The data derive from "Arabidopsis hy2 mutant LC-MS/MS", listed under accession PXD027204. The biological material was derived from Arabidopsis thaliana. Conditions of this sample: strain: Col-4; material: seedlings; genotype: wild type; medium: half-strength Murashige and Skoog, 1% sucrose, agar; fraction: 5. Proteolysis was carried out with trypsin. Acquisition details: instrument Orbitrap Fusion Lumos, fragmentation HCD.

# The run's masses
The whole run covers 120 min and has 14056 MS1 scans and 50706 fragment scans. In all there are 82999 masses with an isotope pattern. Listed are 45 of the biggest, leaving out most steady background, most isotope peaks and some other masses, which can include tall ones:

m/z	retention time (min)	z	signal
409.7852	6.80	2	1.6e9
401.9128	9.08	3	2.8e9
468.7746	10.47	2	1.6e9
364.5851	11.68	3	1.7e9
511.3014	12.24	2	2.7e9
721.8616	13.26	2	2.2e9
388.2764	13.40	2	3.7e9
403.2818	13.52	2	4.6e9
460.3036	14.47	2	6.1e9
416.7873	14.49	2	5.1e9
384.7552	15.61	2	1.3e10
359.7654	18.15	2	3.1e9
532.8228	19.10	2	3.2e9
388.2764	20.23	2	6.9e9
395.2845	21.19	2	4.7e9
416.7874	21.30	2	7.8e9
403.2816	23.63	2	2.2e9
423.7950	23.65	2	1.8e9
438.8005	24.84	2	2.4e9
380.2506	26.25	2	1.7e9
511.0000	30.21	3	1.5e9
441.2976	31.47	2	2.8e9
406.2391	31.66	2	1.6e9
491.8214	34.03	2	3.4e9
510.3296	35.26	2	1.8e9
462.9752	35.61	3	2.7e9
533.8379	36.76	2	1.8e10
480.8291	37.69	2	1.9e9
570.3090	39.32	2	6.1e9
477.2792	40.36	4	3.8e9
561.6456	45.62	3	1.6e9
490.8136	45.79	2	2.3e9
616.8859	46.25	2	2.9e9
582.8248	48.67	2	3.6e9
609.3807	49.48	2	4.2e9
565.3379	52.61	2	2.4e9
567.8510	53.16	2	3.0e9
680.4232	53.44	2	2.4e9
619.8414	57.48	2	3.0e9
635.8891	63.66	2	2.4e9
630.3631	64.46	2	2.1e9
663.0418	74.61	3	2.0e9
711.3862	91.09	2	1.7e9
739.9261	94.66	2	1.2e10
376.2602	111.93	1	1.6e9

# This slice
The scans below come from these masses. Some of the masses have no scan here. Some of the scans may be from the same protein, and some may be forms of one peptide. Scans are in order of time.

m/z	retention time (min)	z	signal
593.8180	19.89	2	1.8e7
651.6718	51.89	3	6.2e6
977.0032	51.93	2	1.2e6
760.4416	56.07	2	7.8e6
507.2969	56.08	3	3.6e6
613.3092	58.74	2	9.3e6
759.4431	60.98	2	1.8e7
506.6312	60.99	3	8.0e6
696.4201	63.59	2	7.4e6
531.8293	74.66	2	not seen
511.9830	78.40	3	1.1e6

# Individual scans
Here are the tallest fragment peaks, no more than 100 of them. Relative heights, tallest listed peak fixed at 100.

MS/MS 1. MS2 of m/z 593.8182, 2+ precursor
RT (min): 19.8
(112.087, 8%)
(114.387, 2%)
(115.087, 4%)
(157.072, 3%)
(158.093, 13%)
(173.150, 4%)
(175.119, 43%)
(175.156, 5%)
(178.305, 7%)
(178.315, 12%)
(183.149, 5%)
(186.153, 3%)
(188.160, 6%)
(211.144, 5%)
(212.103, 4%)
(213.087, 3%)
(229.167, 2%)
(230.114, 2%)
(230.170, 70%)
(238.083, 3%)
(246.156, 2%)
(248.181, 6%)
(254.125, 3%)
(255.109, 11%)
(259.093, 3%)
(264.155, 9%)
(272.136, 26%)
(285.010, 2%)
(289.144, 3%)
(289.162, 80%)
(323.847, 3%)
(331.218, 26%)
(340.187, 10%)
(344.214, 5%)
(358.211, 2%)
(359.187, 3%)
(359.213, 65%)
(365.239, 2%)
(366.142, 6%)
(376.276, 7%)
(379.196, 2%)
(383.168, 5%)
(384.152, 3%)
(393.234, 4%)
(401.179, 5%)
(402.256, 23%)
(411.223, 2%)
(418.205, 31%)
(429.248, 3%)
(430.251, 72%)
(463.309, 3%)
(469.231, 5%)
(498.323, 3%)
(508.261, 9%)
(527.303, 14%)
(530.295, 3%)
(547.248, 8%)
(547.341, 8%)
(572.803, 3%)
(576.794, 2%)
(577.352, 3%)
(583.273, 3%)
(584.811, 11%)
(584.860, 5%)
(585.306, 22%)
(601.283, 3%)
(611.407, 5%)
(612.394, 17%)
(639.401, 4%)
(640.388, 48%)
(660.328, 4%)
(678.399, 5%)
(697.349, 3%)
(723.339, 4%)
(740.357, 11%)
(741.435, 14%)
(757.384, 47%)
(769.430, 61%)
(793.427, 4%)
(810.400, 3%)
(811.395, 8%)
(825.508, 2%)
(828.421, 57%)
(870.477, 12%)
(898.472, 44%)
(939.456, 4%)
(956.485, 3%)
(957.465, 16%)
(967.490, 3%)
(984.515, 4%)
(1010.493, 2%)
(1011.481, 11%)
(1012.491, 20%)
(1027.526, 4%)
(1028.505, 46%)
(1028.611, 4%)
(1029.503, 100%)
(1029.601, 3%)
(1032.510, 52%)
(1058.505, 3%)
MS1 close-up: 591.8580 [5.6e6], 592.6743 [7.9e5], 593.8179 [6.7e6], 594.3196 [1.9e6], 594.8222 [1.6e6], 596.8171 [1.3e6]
Peptide matches:
- [TMT6plex]-EAPLEENR: confident
Assignments: 112.087: immonium R-17; 158.093: y1-17; 175.119: y1; 183.149: int PL-28; 211.144: int PL; 230.170: whole tag; 259.093: int EE; 272.136: y2-17; 289.162: y2; 331.218: a1; 340.187: int PLE; 359.213: b1; 379.196: y6^2; 401.179: y3-17; 402.256: a2; 411.223: int APLE; 418.205: y3; 430.251: b2; 469.231: int PLEE; 527.303: b3; 547.248: y4; 583.273: int PLEEN; 584.811: p-18^2; 585.306: p-17^2; 612.394: a4; 640.388: b4; 660.328: y5; 740.357: y6-17; 741.435: a5; 757.384: y6; 769.430: b5; 811.395: y7-17; 828.421: y7; 870.477: a6; 898.472: b6

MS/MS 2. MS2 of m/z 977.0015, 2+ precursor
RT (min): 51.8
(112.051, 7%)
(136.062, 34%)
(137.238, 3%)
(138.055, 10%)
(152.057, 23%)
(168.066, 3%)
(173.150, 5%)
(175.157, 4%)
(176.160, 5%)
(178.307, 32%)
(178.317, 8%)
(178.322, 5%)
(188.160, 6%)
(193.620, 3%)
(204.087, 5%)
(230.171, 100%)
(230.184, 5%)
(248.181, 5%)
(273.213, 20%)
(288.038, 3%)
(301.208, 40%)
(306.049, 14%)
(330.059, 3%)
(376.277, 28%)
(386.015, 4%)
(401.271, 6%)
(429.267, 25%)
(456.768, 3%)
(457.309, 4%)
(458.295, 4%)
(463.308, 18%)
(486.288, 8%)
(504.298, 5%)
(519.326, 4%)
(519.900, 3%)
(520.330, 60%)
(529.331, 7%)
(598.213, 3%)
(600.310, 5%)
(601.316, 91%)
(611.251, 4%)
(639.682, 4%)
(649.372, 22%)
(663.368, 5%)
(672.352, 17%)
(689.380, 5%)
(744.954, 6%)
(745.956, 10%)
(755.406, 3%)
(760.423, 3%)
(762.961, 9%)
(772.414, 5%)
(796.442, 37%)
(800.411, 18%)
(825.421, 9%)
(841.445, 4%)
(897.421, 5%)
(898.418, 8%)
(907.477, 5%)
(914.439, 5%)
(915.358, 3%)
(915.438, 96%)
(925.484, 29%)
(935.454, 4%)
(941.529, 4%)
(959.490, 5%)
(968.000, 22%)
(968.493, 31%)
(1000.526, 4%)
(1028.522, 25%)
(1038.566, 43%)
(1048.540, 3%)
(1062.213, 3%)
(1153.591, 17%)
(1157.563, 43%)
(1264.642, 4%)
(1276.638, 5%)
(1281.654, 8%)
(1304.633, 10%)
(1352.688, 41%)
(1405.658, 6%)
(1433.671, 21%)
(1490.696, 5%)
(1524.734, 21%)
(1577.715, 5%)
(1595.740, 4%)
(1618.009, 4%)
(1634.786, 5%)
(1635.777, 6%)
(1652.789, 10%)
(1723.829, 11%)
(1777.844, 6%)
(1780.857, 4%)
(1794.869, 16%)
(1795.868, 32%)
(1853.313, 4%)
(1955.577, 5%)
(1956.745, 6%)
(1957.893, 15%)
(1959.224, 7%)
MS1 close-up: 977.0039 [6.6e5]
Peptide matches:
- [TMT6plex]-AQGDAQDIEFEGSK[TMT6plex]: confident
Assignments: 230.171: whole tag; 273.213: a1; 301.208: b1; 376.277: y1; 401.271: a2; 429.267: b2; 458.295: a3; 463.308: y2; 486.288: b3; 520.330: y3; 601.316: b4; 649.372: y4; 672.352: b5; 772.414: a6; 796.442: y5; 800.411: b6; 897.421: b7-18; 898.418: b7-17; 907.477: y6-18; 915.438: b7; 925.484: y6; 968.000: p-18^2; 968.493: p-17^2; 1000.526: a8; 1028.522: b8; 1038.566: y7; 1153.591: y8; 1157.563: b9; 1276.638: a10; 1281.654: y9; 1304.633: b10; 1352.688: y10; 1433.671: b11; 1490.696: b12; 1524.734: y12; 1577.715: b13; 1634.786: y13-18; 1635.777: y13-17; 1652.789: y13

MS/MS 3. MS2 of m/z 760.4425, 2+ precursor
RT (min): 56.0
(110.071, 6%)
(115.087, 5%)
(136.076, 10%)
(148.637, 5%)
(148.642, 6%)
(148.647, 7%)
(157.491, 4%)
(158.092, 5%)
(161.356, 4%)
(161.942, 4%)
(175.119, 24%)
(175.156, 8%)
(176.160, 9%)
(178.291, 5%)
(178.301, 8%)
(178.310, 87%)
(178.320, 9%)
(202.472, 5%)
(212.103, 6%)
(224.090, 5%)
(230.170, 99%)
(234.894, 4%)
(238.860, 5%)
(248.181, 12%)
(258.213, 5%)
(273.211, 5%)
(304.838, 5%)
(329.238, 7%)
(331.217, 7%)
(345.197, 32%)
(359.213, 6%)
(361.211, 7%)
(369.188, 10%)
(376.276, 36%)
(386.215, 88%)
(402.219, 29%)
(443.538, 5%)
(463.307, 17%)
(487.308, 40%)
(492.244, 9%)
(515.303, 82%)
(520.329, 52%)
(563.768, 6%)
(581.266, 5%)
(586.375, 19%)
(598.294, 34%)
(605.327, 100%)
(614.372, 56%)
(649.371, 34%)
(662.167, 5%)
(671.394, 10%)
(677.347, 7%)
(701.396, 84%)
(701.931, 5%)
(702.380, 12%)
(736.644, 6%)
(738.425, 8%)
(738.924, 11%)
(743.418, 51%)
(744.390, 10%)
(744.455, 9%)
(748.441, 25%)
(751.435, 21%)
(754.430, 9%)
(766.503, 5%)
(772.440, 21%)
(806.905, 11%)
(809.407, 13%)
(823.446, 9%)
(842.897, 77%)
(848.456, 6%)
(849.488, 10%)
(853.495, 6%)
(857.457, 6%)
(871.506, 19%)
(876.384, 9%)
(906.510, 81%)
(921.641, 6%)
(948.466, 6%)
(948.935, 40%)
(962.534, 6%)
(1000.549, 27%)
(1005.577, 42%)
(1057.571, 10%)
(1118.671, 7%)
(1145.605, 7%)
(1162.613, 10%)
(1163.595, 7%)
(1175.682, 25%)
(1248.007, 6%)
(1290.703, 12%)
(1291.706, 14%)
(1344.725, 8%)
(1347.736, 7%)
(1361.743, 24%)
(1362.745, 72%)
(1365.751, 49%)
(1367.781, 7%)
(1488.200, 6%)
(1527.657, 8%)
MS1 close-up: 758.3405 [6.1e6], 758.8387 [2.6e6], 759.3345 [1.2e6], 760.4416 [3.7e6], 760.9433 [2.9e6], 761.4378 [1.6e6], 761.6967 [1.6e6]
Peptide matches:
- [TMT6plex]-DGLVGTVEGSK[TMT6plex]: confident
Assignments: 230.170: whole tag; 345.197: b1; 376.276: y1; 402.219: b2; 463.307: y2; 487.308: a3; 515.303: b3; 520.329: y3; 586.375: a4; 614.372: b4; 649.371: y4; 671.394: b5; 748.441: y5; 751.435: p-18^2; 754.430: b6-18; 772.440: b6; 849.488: y6; 853.495: b7-18; 871.506: b7; 906.510: y7; 1000.549: b8; 1005.577: y8; 1057.571: b9; 1118.671: y9; 1175.682: y10

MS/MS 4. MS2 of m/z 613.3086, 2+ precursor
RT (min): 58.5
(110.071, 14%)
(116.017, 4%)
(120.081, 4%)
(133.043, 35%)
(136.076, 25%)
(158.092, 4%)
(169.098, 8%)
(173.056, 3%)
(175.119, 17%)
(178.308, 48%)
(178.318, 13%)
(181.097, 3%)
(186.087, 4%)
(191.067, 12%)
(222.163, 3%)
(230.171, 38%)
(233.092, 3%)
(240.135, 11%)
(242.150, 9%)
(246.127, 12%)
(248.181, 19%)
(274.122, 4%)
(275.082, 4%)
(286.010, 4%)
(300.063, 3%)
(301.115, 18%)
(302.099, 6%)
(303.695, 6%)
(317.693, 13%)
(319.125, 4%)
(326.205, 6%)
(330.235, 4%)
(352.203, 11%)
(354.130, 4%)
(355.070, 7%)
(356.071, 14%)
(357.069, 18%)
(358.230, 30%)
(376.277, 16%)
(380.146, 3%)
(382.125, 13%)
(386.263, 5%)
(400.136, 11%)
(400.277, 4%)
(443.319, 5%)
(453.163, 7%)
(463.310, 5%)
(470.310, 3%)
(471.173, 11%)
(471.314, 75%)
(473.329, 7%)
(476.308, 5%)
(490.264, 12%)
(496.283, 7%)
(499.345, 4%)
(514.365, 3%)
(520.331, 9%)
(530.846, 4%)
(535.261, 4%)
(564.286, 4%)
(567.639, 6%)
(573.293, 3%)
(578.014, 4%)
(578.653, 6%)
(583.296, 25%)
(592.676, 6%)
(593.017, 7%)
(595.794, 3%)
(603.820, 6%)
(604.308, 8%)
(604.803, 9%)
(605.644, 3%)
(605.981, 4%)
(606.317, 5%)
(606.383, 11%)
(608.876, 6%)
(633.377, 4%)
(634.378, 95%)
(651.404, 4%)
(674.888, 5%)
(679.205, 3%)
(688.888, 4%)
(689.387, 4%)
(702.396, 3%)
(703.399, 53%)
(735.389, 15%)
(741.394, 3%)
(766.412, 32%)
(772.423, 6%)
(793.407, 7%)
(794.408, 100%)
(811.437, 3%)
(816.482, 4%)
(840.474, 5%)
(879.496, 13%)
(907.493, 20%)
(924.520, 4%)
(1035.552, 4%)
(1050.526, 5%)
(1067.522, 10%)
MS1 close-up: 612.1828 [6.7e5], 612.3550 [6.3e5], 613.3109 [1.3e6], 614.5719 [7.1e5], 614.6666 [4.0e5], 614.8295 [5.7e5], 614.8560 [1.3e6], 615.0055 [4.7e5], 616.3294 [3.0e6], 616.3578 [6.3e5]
Peptide matches:
- [TMT6plex]-QLYC[Carbamidomethyl]LQGD: leaning
Assignments: 133.043: immonium C(cam); 136.076: immonium Y; 173.056: y2-18; 191.067: y2; 230.171: whole tag; 301.115: y3-18; 302.099: y3-17; 319.125: y3; 330.235: a1; 358.230: b1; 443.319: a2; 471.314: b2; 604.308: p-18^2; 606.383: a3; 634.378: b3; 766.412: a4; 794.408: b4; 879.496: a5; 907.493: b5; 1035.552: b6

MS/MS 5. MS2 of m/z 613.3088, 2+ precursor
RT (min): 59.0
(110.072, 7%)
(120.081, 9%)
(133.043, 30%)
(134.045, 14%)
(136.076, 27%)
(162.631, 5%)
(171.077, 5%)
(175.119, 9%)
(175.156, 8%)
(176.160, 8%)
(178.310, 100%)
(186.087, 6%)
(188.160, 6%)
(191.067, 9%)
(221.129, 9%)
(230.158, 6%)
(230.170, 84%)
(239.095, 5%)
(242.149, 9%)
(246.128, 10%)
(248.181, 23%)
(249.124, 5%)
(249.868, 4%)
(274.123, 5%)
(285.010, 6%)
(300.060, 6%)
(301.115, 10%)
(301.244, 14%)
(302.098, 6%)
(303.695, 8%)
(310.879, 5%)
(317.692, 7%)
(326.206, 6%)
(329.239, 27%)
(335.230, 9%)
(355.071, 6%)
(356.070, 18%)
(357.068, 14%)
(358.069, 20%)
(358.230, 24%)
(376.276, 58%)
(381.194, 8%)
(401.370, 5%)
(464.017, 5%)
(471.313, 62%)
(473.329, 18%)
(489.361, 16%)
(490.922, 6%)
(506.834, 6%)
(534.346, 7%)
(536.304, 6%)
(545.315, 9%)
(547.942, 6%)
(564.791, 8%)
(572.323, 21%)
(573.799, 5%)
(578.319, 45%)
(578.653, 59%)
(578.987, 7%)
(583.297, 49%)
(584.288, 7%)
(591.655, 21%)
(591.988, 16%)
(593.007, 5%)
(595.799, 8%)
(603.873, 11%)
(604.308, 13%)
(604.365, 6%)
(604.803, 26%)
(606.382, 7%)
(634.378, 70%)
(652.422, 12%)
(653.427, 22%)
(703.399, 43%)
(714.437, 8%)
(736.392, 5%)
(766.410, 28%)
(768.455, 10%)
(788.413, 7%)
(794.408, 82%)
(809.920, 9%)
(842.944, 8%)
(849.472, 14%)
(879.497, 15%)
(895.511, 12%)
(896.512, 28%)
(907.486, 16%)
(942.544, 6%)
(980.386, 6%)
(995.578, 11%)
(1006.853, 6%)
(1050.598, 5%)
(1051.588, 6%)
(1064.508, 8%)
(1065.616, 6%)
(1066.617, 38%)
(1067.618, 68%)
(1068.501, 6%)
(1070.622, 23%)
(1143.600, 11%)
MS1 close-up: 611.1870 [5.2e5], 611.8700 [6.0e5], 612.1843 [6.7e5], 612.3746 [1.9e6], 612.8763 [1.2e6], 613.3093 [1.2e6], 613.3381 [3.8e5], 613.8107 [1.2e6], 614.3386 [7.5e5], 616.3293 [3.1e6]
Peptide matches:
- [TMT6plex]-QLYC[Carbamidomethyl]LQGD: fairly confident
Assignments: 133.043: immonium C(cam); 134.045: y1; 136.076: immonium Y; 191.067: y2; 230.170: whole tag; 301.115: y3-18; 302.098: y3-17; 358.230: b1; 471.313: b2; 604.308: p-18^2; 606.382: a3; 634.378: b3; 766.410: a4; 794.408: b4; 879.497: a5; 907.486: b5

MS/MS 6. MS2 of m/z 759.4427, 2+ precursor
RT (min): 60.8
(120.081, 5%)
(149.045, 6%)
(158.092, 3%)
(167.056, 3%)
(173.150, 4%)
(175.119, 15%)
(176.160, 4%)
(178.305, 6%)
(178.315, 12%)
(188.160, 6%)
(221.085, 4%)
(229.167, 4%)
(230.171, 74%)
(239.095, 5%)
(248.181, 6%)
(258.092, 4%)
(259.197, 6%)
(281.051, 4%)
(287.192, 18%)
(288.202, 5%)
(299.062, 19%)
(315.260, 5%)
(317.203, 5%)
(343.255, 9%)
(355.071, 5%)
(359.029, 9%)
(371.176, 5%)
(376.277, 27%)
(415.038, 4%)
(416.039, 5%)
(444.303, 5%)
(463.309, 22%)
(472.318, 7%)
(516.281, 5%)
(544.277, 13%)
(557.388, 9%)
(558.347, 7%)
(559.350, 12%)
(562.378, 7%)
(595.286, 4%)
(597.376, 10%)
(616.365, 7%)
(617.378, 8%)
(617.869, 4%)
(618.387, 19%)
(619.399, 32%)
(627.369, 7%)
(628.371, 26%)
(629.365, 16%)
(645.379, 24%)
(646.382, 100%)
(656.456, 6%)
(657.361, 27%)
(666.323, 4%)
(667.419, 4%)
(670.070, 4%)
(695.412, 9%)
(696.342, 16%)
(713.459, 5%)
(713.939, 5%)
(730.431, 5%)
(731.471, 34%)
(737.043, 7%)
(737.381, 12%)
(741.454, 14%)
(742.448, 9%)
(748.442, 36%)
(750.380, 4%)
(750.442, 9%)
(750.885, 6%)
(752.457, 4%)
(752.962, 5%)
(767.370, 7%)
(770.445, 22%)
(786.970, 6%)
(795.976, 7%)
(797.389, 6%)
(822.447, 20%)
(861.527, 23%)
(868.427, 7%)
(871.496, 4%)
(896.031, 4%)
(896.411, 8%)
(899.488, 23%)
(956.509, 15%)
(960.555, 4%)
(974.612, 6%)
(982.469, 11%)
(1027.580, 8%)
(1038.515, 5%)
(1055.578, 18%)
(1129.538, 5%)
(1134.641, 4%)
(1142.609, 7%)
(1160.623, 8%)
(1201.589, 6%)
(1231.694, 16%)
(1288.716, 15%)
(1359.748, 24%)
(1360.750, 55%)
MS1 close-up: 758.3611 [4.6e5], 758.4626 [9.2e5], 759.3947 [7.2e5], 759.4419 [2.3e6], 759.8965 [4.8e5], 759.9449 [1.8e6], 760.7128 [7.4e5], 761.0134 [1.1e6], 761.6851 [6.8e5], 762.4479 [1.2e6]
Peptide matches:
- [TMT6plex]-GPC[Carbamidomethyl]LIEGVSK[TMT6plex]: fairly confident
- [TMT6plex]-GPC[Carbamidomethyl]IIEGVSK[TMT6plex]: doubtful
The sequence fits with Ile and with Leu.
Assignments for the first candidate: 230.171: whole tag; 259.197: a1; 287.192: b1; 371.176: int PC[Carbamidomethyl]L; 376.277: y1; 463.309: y2; 516.281: a3; 544.277: b3; 562.378: y3; 619.399: y4; 629.365: a4; 657.361: b4; 730.431: y5-18; 742.448: a5; 748.442: y5; 750.442: p-18^2; 770.445: b5; 861.527: y6; 871.496: a6; 899.488: b6; 956.509: b7; 974.612: y7; 1027.580: a8; 1055.578: b8; 1134.641: y8; 1142.609: b9; 1231.694: y9

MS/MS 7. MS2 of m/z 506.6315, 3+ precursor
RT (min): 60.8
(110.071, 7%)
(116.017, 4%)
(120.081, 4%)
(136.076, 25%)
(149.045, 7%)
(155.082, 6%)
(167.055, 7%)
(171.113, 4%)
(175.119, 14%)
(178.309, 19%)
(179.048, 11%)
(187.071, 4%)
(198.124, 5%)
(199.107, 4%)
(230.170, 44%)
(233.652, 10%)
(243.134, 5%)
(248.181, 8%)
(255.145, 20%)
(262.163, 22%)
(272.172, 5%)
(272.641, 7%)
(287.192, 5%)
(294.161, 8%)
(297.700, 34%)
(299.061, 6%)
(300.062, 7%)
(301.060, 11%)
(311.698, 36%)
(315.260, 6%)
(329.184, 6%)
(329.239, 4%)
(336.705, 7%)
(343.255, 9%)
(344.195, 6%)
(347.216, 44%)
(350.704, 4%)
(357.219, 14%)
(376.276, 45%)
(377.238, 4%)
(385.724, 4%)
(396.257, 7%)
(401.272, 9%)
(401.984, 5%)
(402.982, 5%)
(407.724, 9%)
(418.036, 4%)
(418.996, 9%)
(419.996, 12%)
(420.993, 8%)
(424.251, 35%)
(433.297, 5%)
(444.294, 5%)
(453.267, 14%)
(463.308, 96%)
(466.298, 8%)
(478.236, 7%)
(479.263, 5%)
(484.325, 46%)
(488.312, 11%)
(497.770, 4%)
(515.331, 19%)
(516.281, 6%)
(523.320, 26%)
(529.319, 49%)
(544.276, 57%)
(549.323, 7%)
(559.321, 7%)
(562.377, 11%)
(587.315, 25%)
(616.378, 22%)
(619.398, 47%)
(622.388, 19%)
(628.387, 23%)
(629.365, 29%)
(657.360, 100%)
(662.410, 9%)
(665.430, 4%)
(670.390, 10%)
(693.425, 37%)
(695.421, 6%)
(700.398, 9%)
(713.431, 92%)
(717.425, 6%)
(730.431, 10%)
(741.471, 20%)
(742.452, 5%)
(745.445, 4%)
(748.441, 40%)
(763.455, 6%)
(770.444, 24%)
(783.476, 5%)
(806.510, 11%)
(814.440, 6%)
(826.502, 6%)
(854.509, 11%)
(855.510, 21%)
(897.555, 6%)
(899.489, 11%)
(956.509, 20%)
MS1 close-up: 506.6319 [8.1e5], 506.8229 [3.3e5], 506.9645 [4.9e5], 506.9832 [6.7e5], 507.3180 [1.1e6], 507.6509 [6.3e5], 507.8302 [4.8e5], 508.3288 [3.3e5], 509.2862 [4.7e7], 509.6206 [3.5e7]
The same neutral mass as scan 6, at another charge and at about the same time. Shared peaks include scan 6's b5, b6, b7, y1, y2, y3, y4 and y5.
Peptide matches:
- [TMT6plex]-GPC[Carbamidomethyl]LIEGVSK[TMT6plex]: fairly confident
- [TMT6plex]-GPC[Carbamidomethyl]IIEGVSK[TMT6plex]: doubtful
The sequence fits with Ile and with Leu.
Assignments for the first candidate: 230.170: whole tag; 287.192: b1; 376.276: y1; 463.308: y2; 516.281: a3; 544.276: b3; 562.377: y3; 619.398: y4; 629.365: a4; 657.360: b4; 730.431: y5-18; 742.452: a5; 748.441: y5; 770.444: b5; 899.489: b6; 956.509: b7

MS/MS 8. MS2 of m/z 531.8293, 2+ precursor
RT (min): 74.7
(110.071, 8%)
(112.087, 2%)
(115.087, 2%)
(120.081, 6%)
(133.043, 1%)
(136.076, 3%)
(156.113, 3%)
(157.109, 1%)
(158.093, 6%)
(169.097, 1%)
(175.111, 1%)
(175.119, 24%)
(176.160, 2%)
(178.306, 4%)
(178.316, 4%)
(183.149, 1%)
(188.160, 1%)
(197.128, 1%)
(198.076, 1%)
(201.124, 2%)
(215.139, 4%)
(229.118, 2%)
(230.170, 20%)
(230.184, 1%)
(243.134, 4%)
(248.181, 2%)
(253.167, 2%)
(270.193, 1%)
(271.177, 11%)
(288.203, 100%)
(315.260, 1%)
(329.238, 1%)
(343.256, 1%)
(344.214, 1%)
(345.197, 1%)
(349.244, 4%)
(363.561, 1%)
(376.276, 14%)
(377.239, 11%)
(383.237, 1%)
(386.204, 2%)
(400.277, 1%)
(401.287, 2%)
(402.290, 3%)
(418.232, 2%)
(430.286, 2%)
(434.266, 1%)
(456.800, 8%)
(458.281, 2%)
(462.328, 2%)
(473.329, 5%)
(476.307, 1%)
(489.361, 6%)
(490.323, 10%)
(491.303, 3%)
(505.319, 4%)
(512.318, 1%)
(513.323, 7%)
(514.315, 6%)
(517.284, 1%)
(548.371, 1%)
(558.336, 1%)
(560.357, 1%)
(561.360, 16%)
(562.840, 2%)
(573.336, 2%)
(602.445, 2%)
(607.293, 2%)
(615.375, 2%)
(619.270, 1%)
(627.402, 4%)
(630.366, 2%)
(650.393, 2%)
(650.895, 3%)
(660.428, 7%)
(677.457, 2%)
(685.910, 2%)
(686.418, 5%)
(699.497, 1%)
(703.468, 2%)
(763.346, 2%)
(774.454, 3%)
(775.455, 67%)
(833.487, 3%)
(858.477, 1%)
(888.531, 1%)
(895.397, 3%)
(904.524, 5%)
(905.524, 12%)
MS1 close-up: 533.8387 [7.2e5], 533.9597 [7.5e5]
Peptide matches:
- [TMT6plex]-FIAVDLR: fairly confident
Assignments: 112.087: immonium R-17; 120.081: immonium F; 157.109: y1-18; 158.093: y1-17; 175.119: y1; 201.124: int DL-28; 229.118: int DL; 230.170: whole tag; 270.193: y2-18; 271.177: y2-17; 288.203: y2; 349.244: a1; 377.239: b1; 386.204: y3-17; 462.328: a2; 490.323: b2; 561.360: b3; 573.336: y5; 660.428: b4; 686.418: y6; 775.455: b5

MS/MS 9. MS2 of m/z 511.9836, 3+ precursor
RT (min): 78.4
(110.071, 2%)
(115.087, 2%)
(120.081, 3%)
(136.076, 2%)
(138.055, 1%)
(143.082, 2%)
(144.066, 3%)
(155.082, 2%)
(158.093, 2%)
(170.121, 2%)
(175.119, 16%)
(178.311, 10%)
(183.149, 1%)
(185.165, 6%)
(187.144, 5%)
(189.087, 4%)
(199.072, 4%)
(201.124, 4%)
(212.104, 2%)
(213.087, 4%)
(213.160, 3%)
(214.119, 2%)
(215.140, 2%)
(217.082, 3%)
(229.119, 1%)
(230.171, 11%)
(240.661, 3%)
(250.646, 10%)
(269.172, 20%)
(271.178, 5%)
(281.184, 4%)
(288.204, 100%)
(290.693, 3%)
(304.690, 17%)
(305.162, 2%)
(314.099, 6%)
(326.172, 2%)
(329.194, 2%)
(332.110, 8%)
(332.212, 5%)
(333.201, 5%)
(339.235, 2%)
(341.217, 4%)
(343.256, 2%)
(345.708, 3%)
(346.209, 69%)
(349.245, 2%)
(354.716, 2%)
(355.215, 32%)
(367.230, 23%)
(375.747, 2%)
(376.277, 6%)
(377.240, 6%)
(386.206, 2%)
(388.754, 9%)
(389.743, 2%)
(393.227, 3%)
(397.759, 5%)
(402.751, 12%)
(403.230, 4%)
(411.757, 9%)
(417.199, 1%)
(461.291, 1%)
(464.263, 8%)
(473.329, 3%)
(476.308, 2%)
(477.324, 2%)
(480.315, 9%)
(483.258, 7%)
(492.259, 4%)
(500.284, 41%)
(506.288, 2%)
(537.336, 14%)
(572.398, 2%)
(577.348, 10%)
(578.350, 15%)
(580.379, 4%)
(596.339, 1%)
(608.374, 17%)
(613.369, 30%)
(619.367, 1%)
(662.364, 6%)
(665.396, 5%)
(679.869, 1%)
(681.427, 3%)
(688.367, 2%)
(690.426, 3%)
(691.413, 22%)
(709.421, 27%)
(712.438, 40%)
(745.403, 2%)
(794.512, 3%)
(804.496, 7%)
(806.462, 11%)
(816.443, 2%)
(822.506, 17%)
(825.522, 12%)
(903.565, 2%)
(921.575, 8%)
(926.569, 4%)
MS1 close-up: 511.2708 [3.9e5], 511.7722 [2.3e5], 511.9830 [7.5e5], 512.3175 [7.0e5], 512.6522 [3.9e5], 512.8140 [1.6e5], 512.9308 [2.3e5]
Peptide matches:
- [TMT6plex]-HLGATLVLPDIR: confident
Assignments: 110.071: immonium H; 158.093: y1-17; 175.119: y1; 185.165: int LV-28; 187.144: int TL-28; 201.124: int DI-28; 213.087: int PD; 213.160: int LV; 215.140: int TL; 229.119: int DI; 230.171: whole tag; 240.661: b2^2; 250.646: y4^2; 269.172: b3^2; 271.178: y2-17; 288.204: y2; 304.690: b4^2; 326.172: int LPD; 339.235: a1; 346.209: b5-18^2; 355.215: b5^2; 367.230: b1; 386.206: y3-17; 402.751: b6-18^2; 403.230: y3; 411.757: b6^2; 461.291: b7^2; 480.315: b2; 483.258: y4-17; 500.284: y4; 537.336: b3; 580.379: a4; 596.339: y5-17; 608.374: b4; 613.369: y5; 681.427: a5; 691.413: b5-18; 709.421: b5; 712.438: y6; 794.512: a6; 804.496: b6-18; 822.506: b6; 825.522: y7; 903.565: b7-18; 921.575: b7; 926.569: y8

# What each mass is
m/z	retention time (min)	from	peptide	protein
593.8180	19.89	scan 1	[TMT6plex]-EAPLEENR	TBCC domain-containing protein 1 (F4J4K6)
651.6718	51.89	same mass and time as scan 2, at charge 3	[TMT6plex]-AQGDAQDIEFEGSK[TMT6plex]	MSR1
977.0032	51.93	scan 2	[TMT6plex]-AQGDAQDIEFEGSK[TMT6plex]	MSR1
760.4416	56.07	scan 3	[TMT6plex]-DGLVGTVEGSK[TMT6plex]	MSR1
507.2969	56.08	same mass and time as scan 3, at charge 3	[TMT6plex]-DGLVGTVEGSK[TMT6plex]	MSR1
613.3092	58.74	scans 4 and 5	[TMT6plex]-QLYC[Carbamidomethyl]LQGD	TBCC domain-containing protein 1 (F4J4K6)
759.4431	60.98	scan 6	[TMT6plex]-GPC[Carbamidomethyl]LIEGVSK[TMT6plex]	TBCC domain-containing protein 1 (F4J4K6)
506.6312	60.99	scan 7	[TMT6plex]-GPC[Carbamidomethyl]LIEGVSK[TMT6plex]	TBCC domain-containing protein 1 (F4J4K6)
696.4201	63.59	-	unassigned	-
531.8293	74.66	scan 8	[TMT6plex]-FIAVDLR	MSR1
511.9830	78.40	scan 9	[TMT6plex]-HLGATLVLPDIR	MSR1 (or a close relative)

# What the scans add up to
- Scans 1, 5, 6 and 7: 3 peptides of TBCC domain-containing protein 1 (At3g57890, F4J4K6). These scans cover residues 352-361, 571-578 and 602-609 of its 609 residues. Scan 4 may belong here too.
- Scans 2, 3, 8 and 9: 4 peptides of Protein MANNAN SYNTHESIS-RELATED 1 (MSR1, Q9LU40). These scans cover residues 37-50, 55-65, 118-129 and 259-265 of its 422 residues. 1 of the peptides could also come from a close relative.